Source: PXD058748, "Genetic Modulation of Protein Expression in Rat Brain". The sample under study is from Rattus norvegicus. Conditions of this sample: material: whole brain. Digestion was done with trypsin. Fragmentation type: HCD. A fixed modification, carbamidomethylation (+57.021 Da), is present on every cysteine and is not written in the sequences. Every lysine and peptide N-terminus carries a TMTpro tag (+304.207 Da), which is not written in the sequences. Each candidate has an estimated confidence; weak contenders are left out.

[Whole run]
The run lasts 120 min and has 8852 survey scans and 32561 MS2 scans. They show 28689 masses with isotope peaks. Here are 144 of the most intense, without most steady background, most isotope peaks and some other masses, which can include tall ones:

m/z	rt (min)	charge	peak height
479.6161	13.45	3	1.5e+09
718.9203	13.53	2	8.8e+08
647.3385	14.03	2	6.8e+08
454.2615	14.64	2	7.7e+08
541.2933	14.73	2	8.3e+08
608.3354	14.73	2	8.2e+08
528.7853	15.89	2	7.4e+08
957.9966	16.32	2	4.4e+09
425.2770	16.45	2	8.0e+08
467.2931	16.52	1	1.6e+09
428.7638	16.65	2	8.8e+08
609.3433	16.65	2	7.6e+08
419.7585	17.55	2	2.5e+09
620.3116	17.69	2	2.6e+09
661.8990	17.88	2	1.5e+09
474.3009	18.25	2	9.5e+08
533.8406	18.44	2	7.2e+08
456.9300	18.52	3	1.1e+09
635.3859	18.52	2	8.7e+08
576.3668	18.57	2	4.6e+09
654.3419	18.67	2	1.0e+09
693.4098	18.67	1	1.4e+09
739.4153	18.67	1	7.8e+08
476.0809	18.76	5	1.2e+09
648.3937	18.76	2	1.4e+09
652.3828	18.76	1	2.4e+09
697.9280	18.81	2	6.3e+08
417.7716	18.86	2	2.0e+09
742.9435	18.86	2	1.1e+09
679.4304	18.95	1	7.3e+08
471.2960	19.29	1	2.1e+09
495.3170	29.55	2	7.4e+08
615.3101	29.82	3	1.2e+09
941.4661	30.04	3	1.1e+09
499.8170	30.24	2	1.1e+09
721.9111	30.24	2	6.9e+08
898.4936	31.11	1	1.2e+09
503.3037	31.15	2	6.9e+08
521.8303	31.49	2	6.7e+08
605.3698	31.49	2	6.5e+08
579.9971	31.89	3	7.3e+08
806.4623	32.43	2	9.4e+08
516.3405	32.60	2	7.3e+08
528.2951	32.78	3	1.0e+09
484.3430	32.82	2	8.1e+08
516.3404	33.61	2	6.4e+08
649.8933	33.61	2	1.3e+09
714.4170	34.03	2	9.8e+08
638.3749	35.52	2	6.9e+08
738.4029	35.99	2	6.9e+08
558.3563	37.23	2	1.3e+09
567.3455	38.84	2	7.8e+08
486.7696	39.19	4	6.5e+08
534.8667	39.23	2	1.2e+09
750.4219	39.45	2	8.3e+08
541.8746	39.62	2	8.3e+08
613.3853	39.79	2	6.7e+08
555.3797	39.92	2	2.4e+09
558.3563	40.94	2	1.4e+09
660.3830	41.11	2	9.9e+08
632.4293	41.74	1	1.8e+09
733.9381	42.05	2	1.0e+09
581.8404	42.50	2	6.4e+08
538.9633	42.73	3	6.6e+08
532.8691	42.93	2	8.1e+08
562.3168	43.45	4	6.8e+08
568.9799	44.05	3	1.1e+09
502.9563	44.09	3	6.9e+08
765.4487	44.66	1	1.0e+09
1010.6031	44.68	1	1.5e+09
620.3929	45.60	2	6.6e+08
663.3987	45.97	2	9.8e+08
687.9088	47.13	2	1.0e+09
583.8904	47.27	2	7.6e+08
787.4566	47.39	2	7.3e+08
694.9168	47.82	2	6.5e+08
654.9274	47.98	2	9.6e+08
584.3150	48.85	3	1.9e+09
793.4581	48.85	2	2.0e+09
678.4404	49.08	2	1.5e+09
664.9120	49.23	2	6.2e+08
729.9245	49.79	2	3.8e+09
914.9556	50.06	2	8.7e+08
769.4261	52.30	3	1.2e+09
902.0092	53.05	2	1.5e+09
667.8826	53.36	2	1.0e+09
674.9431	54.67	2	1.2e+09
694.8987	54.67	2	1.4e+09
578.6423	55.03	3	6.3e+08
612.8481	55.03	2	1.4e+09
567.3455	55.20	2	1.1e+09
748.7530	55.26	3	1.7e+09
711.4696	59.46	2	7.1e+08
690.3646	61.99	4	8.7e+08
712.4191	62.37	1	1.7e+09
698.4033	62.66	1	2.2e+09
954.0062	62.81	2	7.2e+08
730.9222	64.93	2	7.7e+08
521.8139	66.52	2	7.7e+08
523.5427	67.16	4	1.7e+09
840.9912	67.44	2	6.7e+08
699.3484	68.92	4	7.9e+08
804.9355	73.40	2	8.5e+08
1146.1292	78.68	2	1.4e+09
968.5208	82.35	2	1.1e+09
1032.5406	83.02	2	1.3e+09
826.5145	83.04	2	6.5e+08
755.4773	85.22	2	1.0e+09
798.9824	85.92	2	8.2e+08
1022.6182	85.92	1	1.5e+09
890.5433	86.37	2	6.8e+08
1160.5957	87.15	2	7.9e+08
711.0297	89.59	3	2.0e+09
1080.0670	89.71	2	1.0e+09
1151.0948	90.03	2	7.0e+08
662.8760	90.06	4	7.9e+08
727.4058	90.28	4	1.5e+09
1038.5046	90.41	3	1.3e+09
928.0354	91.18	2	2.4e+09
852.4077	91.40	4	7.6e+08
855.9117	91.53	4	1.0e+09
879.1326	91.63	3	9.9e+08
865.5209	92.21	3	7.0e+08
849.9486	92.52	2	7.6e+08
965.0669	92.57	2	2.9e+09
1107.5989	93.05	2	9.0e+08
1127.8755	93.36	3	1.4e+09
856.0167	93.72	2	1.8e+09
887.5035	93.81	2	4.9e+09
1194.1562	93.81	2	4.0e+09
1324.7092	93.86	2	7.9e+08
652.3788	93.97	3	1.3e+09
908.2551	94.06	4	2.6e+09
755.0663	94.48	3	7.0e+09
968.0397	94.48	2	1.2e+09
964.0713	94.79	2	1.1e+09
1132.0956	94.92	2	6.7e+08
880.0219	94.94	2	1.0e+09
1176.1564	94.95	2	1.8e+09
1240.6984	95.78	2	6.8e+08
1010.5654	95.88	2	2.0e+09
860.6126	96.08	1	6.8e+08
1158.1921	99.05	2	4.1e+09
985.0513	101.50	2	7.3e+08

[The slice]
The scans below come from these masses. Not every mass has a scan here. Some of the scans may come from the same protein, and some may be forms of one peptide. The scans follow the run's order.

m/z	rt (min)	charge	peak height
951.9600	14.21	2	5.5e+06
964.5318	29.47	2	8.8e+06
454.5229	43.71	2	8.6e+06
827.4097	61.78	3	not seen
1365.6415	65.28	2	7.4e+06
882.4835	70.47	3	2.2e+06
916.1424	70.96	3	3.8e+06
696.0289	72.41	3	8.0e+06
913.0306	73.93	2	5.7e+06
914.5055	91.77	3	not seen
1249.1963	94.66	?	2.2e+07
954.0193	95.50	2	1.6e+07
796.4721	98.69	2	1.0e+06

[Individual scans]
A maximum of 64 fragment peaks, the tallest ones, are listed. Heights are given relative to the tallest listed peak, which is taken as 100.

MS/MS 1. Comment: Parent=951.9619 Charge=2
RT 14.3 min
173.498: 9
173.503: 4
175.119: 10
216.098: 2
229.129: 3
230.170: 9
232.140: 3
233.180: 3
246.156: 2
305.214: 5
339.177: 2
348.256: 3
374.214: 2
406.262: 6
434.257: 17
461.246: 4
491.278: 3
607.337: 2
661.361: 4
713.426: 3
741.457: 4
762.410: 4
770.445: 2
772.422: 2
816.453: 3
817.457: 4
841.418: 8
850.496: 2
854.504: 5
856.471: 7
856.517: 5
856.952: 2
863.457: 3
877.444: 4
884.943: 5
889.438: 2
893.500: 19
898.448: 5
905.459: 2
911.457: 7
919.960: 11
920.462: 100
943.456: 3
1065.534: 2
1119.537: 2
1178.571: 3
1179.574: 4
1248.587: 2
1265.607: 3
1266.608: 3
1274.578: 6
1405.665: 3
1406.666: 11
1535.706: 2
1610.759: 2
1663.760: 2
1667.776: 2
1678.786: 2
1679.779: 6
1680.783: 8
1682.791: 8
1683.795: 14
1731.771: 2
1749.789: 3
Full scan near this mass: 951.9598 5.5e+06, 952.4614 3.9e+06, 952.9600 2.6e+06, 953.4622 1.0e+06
Interpreted peaks: 175.119 y1 | 229.129 y2-17 | 246.156 y2 | 305.214 whole tag | 374.214 y3 | 406.262 a1 | 434.257 b1 | 461.246 y4 | 491.278 b2 | 661.361 y6 | 762.410 y7 | 863.457 y8 | 889.438 b6-64 | 919.960 precursor-64(2+) | 943.456 precursor-17(2+) | 1178.571 y11 | 1179.574 y11 M+1 | 1248.587 y12-17 | 1265.607 y12 | 1266.608 y12 M+1 | 1405.665 y14-64
Leading candidate: EGM[Oxidation]SNNSTTSISQAR [0.99]
From: Guanine nucleotide-binding protein subunit gamma (Gng4, A0A8I6AF64)

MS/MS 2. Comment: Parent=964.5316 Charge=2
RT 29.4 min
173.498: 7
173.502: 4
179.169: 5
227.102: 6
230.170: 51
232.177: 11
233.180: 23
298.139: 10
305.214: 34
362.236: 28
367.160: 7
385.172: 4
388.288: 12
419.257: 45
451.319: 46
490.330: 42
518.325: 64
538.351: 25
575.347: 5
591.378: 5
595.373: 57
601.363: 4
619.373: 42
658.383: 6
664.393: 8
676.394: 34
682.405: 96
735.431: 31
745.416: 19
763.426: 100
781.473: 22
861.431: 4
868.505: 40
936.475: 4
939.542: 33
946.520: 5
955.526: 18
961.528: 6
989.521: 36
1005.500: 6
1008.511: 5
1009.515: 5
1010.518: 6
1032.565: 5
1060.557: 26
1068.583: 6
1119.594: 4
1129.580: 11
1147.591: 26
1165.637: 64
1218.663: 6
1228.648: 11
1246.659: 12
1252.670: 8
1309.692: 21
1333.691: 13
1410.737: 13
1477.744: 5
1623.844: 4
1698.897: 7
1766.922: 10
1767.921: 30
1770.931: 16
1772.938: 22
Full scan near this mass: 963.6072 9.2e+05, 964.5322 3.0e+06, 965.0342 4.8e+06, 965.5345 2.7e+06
Interpreted peaks: 227.102 PE internal | 298.139 PEA internal | 305.214 whole tag | 362.236 b1 | 385.172 SPEA internal | 419.257 b2 | 451.319 y1 | 490.330 a3 | 518.325 b3 | 538.351 y2 | 591.378 a4 | 595.373 y3 | 601.363 b4-18 | 619.373 b4 | 658.383 b5-18 | 664.393 y4-18 | 676.394 b5 | 682.405 y4 | 735.431 a6 | 745.416 b6-18 | 763.426 b6 | 781.473 y5 | 868.505 y6 | 939.542 y7 | 955.526 precursor-18(2+) | 961.528 a8 | 989.521 b8 | 1032.565 a9 | 1060.557 b9 | 1068.583 y8 | 1119.594 a10 | 1129.580 b10-18 | 1147.591 b10 | 1165.637 y9 | 1218.663 a11 | 1228.648 b11-18 | 1246.659 b11 | 1252.670 y10 | 1309.692 y11 | 1333.691 b12 | 1410.737 y12 | 1477.744 b14
Leading candidate: GGVTGSPEASVSGSK [0.99]
From: AHNAK nucleoprotein (Ahnak, A0ABK0LFP9)

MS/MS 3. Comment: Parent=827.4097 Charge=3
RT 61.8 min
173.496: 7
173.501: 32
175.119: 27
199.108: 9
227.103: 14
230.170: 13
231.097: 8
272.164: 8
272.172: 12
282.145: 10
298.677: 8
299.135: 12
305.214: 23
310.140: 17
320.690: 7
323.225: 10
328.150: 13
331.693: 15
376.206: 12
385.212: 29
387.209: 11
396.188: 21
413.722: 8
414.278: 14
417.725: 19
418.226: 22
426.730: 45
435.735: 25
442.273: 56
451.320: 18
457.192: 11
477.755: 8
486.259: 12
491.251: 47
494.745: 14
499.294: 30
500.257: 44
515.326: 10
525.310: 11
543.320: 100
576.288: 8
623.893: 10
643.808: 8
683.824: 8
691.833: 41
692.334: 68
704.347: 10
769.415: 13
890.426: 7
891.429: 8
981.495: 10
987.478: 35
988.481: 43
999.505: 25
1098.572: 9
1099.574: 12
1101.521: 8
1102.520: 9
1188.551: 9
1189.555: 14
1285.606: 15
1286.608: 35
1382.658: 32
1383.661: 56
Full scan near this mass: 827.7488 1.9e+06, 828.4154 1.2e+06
Interpreted peaks: 175.119 y1 | 199.108 TP internal | 227.103 PE internal | 231.097 ET internal | 272.164 b2(2+) | 282.145 PPS internal | 299.135 PSN internal | 305.214 whole tag | 310.140 TPE-18 internal | 320.690 b3(2+) | 328.150 TPE internal | 376.206 b4-18(2+) | 385.212 b4(2+) | 396.188 PPSN internal | 414.278 a1 | 426.730 b5-18(2+) | 435.735 b5(2+) | 442.273 b1 | 457.192 PETE internal | 491.251 b6-18(2+) | 500.257 b6(2+) | 515.326 a2 | 525.310 b2-18 | 543.320 b2 | 576.288 y4 | 691.833 y11(2+) | 692.334 y11(2+) M+1 | 704.347 y5 | 769.415 b4 | 890.426 y6 | 891.429 y6 M+1 | 981.495 b6-18 | 987.478 y7 | 988.481 y7 M+1 | 999.505 b6 | 1098.572 b7 | 1099.574 b7 M+1 | 1101.521 y8 | 1102.520 y8 M+1 | 1188.551 y9 | 1285.606 y10 | 1382.658 y11
Leading candidate: HTPETEVPPSNPWQNWTR [0.99]
From: Leucine-rich repeat-containing protein 7 (Lrrc7, P70587)

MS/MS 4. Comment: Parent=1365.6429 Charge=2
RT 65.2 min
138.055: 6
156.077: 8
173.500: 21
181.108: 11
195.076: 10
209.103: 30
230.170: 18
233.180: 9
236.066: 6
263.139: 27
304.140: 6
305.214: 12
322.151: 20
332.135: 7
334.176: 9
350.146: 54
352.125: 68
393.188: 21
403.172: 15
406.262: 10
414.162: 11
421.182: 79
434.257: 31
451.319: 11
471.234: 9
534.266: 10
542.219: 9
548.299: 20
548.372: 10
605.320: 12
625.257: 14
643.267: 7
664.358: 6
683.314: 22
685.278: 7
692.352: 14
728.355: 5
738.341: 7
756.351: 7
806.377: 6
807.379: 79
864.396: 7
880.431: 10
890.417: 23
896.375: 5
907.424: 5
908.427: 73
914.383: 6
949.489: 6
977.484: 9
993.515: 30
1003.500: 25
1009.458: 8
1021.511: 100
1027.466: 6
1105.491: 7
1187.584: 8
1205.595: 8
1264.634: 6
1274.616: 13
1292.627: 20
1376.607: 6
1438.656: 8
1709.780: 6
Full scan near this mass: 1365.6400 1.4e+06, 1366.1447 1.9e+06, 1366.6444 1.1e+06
Interpreted peaks: 181.108 HA-28 internal | 209.103 HA internal | 263.139 y2 | 305.214 whole tag | 334.176 y3 | 350.146 PDH internal | 406.262 a1 | 414.162 PGSGD internal | 421.182 PDHA internal | 434.257 b1 | 471.234 y4 | 542.219 PGSGDQ internal | 548.299 b2 | 605.320 b3 | 664.358 a4 | 683.314 y6 | 692.352 b4 | 807.379 b5 | 880.431 a6 | 890.417 b6-18 | 908.427 b6 | 993.515 a7 | 1003.500 b7-18 | 1021.511 b7 | 1187.584 b9-18 | 1205.595 b9 | 1264.634 a10 | 1274.616 b10-18 | 1292.627 b10 | 1438.656 y14 | 1709.780 y17
Leading candidate: ENGSDTLPSSPGSGDQTLPDHAPF [0.99]
From: Tumor protein D54 (Tpd52l2, Q6PCT3)

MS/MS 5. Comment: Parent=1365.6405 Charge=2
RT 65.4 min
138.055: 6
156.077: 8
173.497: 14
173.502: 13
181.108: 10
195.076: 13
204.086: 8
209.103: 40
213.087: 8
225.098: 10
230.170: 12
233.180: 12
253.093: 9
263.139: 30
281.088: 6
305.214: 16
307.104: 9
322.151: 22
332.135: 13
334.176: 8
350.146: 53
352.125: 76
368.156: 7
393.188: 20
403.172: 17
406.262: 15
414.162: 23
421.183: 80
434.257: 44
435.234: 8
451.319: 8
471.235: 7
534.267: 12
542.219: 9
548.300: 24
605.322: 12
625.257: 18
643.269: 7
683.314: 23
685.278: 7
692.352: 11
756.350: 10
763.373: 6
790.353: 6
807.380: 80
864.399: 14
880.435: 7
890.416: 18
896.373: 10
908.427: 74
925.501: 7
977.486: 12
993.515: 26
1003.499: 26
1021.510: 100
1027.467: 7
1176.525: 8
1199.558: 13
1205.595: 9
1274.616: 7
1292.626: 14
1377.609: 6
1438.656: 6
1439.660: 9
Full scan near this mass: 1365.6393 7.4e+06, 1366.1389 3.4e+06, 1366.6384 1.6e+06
The same precursor as scan 4 and at about the same time. Shared peaks include that scan's b7, b9, b10, y2, y3, y4, y6 and y14.
Interpreted peaks: 181.108 HA-28 internal | 209.103 HA internal | 213.087 PD internal | 225.098 DH-28 internal | 253.093 DH internal | 263.139 y2 | 305.214 whole tag | 334.176 y3 | 350.146 PDH internal | 406.262 a1 | 414.162 PGSGD internal | 421.183 PDHA internal | 434.257 b1 | 471.235 y4 | 542.219 PGSGDQ internal | 548.300 b2 | 605.322 b3 | 683.314 y6 | 692.352 b4 | 790.353 b5-17 | 807.380 b5 | 880.435 a6 | 890.416 b6-18 | 908.427 b6 | 993.515 a7 | 1003.499 b7-18 | 1021.510 b7 | 1205.595 b9 | 1274.616 b10-18 | 1292.626 b10 | 1438.656 y14 | 1439.660 y14 M+1
Leading candidate: ENGSDTLPSSPGSGDQTLPDHAPF [0.99]
From: Tumor protein D54 (Tpd52l2, Q6PCT3)

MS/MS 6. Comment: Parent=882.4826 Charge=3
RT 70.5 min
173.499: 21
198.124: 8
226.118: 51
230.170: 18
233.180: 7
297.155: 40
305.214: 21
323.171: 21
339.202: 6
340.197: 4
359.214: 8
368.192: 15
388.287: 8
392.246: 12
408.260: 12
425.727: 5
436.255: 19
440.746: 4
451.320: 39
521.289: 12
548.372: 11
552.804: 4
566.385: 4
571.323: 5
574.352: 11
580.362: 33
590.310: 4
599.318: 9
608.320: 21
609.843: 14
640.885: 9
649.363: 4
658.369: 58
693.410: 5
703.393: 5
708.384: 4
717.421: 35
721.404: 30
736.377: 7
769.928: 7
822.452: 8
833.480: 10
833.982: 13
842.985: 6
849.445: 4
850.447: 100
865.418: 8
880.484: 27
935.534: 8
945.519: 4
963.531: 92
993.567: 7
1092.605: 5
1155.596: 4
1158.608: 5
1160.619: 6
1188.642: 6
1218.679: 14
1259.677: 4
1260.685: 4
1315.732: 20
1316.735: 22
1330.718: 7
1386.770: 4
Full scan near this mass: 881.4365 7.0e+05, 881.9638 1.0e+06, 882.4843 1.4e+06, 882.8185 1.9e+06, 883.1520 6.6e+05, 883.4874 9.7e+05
Interpreted peaks: 198.124 PQ-28 internal | 226.118 PQ internal | 297.155 PQA internal | 305.214 whole tag | 323.171 PPQ internal | 339.202 LPQ internal | 359.214 y3(2+) | 368.192 PQAA internal | 392.246 b1 | 436.255 PPQI internal | 440.746 y4(2+) | 451.320 y1 | 521.289 b2 | 552.804 y6-17(2+) | 580.362 y2 | 590.310 b3-18 | 599.318 PPQIY internal | 608.320 b3 | 609.843 y7(2+) | 649.363 y8-18(2+) | 658.369 y8(2+) | 693.410 a4 | 703.393 b4-18 | 717.421 y3 | 721.404 b4 | 736.377 PPQIYH internal | 822.452 a5 | 850.447 b5 | 880.484 y4 | 935.534 a6 | 945.519 b6-18 | 963.531 b6 | 993.567 y5 | 1188.642 b8 | 1218.679 y7 | 1259.677 b9 | 1260.685 b9 M+1 | 1315.732 y8 | 1316.735 y8 M+1 | 1330.718 b10 | 1386.770 y9
Leading candidate: SESLELPQAAPPQIYHEK [0.99]
From: Josephin-1 (Josd1, Q5BJY4)

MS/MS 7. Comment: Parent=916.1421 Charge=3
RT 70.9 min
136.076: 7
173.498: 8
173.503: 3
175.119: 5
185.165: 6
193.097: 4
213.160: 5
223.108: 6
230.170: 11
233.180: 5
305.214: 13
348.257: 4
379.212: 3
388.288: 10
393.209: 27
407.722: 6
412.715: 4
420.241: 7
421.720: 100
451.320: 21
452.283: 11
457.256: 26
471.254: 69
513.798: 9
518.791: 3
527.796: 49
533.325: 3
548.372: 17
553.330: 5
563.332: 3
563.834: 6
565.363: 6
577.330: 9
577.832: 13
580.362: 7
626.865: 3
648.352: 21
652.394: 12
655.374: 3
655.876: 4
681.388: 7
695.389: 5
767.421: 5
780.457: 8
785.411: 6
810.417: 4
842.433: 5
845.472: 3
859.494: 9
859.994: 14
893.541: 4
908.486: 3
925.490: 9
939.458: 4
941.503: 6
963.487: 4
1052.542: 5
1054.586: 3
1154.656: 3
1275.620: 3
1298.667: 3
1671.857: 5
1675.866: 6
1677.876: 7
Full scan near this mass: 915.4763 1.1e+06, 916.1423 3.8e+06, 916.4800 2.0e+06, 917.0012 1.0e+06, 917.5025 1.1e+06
Interpreted peaks: 136.076 Y immonium | 185.165 VL-28 internal | 213.160 VL internal | 305.214 whole tag | 393.209 b4(2+) | 412.715 b5-18(2+) | 420.241 b1 | 421.720 b5(2+) | 451.320 y1 | 471.254 b6(2+) | 518.791 b7-18(2+) | 527.796 b7(2+) | 533.325 b2 | 565.363 y2 | 577.330 b8(2+) | 626.865 b9(2+) | 648.352 b3 | 652.394 y3 | 655.374 b10(2+) | 655.876 b10(2+) M+1 | 767.421 y4 | 785.411 b4 | 842.433 b5 | 925.490 y6 | 941.503 b6 | 1054.586 b7
Leading candidate: DLDHGVLVVGYGYEGTDSNK [0.99]
From: Procathepsin L (Ctsl, P07154)
Looks chimeric with: FTQVLEDDEK, 2+, precursor 916.49. Ions: 553.330 b2 | 580.362 y2 | 681.388 b3 | 695.389 y3 | 780.457 b4 | 810.417 y4 | 893.541 b5 | 939.458 y5 | 1052.542 y6

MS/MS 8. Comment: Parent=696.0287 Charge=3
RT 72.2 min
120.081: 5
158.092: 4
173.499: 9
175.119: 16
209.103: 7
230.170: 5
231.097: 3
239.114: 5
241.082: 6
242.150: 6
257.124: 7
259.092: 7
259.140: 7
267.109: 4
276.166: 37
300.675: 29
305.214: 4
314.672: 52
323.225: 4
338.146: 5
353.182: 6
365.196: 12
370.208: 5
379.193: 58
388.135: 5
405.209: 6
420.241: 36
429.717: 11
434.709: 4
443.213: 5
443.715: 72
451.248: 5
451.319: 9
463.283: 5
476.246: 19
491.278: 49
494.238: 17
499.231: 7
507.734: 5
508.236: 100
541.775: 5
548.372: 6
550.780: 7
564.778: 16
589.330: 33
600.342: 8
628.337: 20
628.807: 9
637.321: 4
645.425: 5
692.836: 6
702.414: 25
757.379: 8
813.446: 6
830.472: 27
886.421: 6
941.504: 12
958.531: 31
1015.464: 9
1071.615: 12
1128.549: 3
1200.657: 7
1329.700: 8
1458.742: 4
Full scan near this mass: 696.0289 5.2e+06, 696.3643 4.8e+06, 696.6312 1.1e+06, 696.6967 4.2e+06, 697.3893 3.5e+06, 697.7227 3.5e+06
Interpreted peaks: 158.092 y1-17 | 175.119 y1 | 209.103 AH internal | 231.097 ET internal | 239.114 HE-28 internal | 241.082 EE-18 internal | 242.150 IQ internal | 257.124 QQ internal | 259.092 EE internal | 259.140 y2-17 | 267.109 HE internal | 276.166 y2 | 305.214 whole tag | 314.672 b3(2+) | 338.146 AHE internal | 370.208 IQQ internal | 379.193 b4(2+) | 388.135 EEE internal | 405.209 y3 | 420.241 b1 | 434.709 b5-18(2+) | 443.715 b5(2+) | 463.283 a2 | 476.246 y4 | 491.278 b2 | 499.231 b6-18(2+) | 508.236 b6(2+) | 564.778 b7(2+) | 589.330 y5 | 600.342 a3 | 628.337 b3 | 628.807 b8(2+) | 692.836 b9(2+) | 702.414 y6 | 757.379 b4 | 813.446 y7-17 | 830.472 y7 | 886.421 b5 | 941.504 y8-17 | 958.531 y8 | 1015.464 b6 | 1071.615 y9 | 1128.549 b7 | 1200.657 y10 | 1329.700 y11 | 1458.742 y12
Leading candidate: DAHEEEIQQILAETR [0.99]
From: Family with sequence similarity 184, member A (Fam184a, A0A8I5ZS46)

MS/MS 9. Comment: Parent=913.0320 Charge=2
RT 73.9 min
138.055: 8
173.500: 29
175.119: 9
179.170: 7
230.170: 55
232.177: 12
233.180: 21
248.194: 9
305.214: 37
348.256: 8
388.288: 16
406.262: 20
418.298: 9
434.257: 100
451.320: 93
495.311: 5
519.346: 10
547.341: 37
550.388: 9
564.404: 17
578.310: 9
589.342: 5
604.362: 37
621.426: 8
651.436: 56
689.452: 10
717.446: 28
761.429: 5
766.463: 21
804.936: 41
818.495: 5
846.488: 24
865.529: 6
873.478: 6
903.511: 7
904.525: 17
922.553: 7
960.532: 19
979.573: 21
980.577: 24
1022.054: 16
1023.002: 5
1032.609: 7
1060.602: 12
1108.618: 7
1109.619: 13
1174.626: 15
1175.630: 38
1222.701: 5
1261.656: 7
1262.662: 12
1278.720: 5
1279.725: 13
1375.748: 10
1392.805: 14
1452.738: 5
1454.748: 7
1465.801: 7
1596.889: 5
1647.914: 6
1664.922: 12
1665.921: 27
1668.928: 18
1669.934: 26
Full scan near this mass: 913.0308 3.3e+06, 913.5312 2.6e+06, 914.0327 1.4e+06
Interpreted peaks: 305.214 whole tag | 406.262 a1 | 434.257 b1 | 451.320 y1 | 519.346 a2 | 547.341 b2 | 564.404 y2 | 604.362 b3 | 651.436 y3 | 689.452 a4 | 717.446 b4 | 766.463 y4 | 818.495 a5 | 846.488 b5 | 865.529 y5 | 903.511 b6 | 904.525 precursor-17(2+) | 922.553 y6 | 960.532 b7 | 979.573 y7 | 980.577 y7 M+1 | 1108.618 y8 | 1174.626 b9 | 1261.656 b10 | 1278.720 y10
Leading candidate: ELGLEGGVDSLK [0.99]
From: DnaJ heat shock protein family (Hsp40) member C9 (Dnajc9, A0ABK0KXH0)

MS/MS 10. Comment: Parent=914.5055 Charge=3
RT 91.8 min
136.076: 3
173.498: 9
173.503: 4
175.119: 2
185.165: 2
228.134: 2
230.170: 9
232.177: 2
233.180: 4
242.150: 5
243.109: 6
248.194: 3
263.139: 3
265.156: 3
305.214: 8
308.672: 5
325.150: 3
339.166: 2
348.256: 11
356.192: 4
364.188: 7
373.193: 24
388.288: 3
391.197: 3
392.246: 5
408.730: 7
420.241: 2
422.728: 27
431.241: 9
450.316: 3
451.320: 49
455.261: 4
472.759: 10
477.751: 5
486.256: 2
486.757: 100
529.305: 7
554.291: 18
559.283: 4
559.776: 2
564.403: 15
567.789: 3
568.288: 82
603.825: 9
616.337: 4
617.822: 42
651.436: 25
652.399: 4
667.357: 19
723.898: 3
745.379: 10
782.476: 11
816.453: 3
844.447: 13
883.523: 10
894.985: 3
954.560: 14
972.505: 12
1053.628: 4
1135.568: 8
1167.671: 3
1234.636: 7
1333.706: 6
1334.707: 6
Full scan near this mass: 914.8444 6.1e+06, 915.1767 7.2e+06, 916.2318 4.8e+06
Interpreted peaks: 136.076 Y immonium | 228.134 VQ internal | 242.150 LQ internal | 243.109 QN internal | 263.139 YV internal | 265.156 b2(2+) | 305.214 whole tag | 308.672 b3(2+) | 356.192 LQN internal | 364.188 b4-18(2+) | 373.193 b4(2+) | 391.197 VQY internal | 392.246 b1 | 422.728 b5(2+) | 451.320 y1 | 455.261 VLQN internal | 477.751 b6-18(2+) | 486.757 b6(2+) | 529.305 b2 | 559.283 b7-18(2+) | 559.776 b7-17(2+) | 564.403 y2 | 568.288 b7(2+) | 616.337 b3 | 617.822 b8(2+) | 651.436 y3 | 667.357 b9(2+) | 723.898 b10(2+) | 745.379 b4 | 782.476 y4 | 816.453 a5 | 844.447 b5 | 883.523 y5 | 954.560 y6 | 972.505 b6 | 1053.628 y7 | 1135.568 b7 | 1167.671 y8 | 1234.636 b8 | 1333.706 b9 | 1334.707 b9 M+1
Leading candidate: SHSEVQYVVLQNVATMSIK [0.99]
From: AP-3 complex subunit beta (Ap3b2, A0ABK0LE23)

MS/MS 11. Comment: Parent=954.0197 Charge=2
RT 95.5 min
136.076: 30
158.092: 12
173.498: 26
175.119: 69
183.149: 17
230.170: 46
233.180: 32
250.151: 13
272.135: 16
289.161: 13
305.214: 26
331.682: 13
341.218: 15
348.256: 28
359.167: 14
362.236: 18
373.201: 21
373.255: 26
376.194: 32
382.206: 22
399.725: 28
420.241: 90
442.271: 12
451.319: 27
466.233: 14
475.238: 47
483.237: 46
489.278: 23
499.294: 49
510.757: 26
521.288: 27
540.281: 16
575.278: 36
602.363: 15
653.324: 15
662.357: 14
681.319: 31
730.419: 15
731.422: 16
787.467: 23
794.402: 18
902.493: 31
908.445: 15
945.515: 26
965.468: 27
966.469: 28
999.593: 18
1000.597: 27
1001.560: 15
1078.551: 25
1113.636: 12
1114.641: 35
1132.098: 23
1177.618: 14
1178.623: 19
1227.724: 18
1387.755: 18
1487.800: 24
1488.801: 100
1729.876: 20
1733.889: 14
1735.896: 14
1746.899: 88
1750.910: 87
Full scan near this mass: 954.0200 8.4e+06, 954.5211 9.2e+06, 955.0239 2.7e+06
Interpreted peaks: 158.092 y1-17 | 175.119 y1 | 272.135 y2-17 | 289.161 y2 | 305.214 whole tag | 341.218 LVQ internal | 359.167 y3-17 | 376.194 y3 | 420.241 b1 | 489.278 y4 | 521.288 b2 | 602.363 y5 | 653.324 a3 | 681.319 b3 | 730.419 y6 | 794.402 b4 | 908.445 b5 | 945.515 precursor-17(2+) | 965.468 b6 | 966.469 b6 M+1 | 999.593 y9 | 1078.551 b7 | 1113.636 y10 | 1177.618 b8 | 1178.623 b8 M+1 | 1487.800 y13
Leading candidate: DTCLNGLVQLLSNR [0.99]
From: AP-3 complex subunit beta (Ap3b2, A0ABK0LE23)

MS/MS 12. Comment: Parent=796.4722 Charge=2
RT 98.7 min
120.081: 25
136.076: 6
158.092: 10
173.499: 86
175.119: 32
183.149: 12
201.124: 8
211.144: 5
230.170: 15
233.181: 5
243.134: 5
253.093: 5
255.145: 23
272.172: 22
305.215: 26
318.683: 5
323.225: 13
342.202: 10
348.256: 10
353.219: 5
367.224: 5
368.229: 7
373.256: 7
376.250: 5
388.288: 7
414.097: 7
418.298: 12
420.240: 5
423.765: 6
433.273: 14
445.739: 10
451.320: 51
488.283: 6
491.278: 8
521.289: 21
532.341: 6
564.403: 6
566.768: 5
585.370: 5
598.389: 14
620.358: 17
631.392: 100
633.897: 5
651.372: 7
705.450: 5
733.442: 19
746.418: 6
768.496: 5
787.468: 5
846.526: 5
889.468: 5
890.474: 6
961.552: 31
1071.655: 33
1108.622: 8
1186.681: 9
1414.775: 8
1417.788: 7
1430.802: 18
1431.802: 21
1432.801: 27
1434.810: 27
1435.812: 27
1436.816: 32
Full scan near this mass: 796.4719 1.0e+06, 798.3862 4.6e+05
Interpreted peaks: 120.081 F immonium | 158.092 y1-17 | 175.119 y1 | 255.145 y2-17 | 272.172 y2 | 305.215 whole tag | 342.202 ILD internal | 368.229 y3-17 | 521.289 b2 | 620.358 b3 | 631.392 y5 | 705.450 a4 | 733.442 b4 | 746.418 y6 | 787.468 precursor-18(2+) | 846.526 b5 | 961.552 b6 | 1071.655 y9 | 1108.622 b7 | 1186.681 y10
Leading candidate: TDVILDFVLPR [0.99]
From: Lysosomal-trafficking regulator (Lyst, A0A8I6B436)

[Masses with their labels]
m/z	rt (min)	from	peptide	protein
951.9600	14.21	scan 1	EGM[Oxidation]SNNSTTSISQAR	Gng4
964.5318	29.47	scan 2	GGVTGSPEASVSGSK	Ahnak
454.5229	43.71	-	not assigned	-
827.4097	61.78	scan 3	HTPETEVPPSNPWQNWTR	Lrrc7
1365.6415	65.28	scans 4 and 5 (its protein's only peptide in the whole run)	ENGSDTLPSSPGSGDQTLPDHAPF	Tpd52l2 (rests on one peptide)
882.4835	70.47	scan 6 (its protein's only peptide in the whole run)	SESLELPQAAPPQIYHEK	Josd1 (rests on one peptide)
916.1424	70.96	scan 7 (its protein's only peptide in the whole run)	DLDHGVLVVGYGYEGTDSNK	Ctsl (rests on one peptide)
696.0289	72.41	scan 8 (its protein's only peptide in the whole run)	DAHEEEIQQILAETR	Fam184a (rests on one peptide)
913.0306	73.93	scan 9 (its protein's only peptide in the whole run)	ELGLEGGVDSLK	Dnajc9 (rests on one peptide)
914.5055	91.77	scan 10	SHSEVQYVVLQNVATMSIK	Ap3b2
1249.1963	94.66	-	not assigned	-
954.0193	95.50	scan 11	DTCLNGLVQLLSNR	Ap3b2
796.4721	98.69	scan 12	TDVILDFVLPR	Lyst

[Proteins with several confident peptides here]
- Scans 10 and 11: 2 peptides of AP-3 complex subunit beta (Ap3b2, A0ABK0LE23). These scans cover residues 393-411 and 488-501 of its 1125 residues.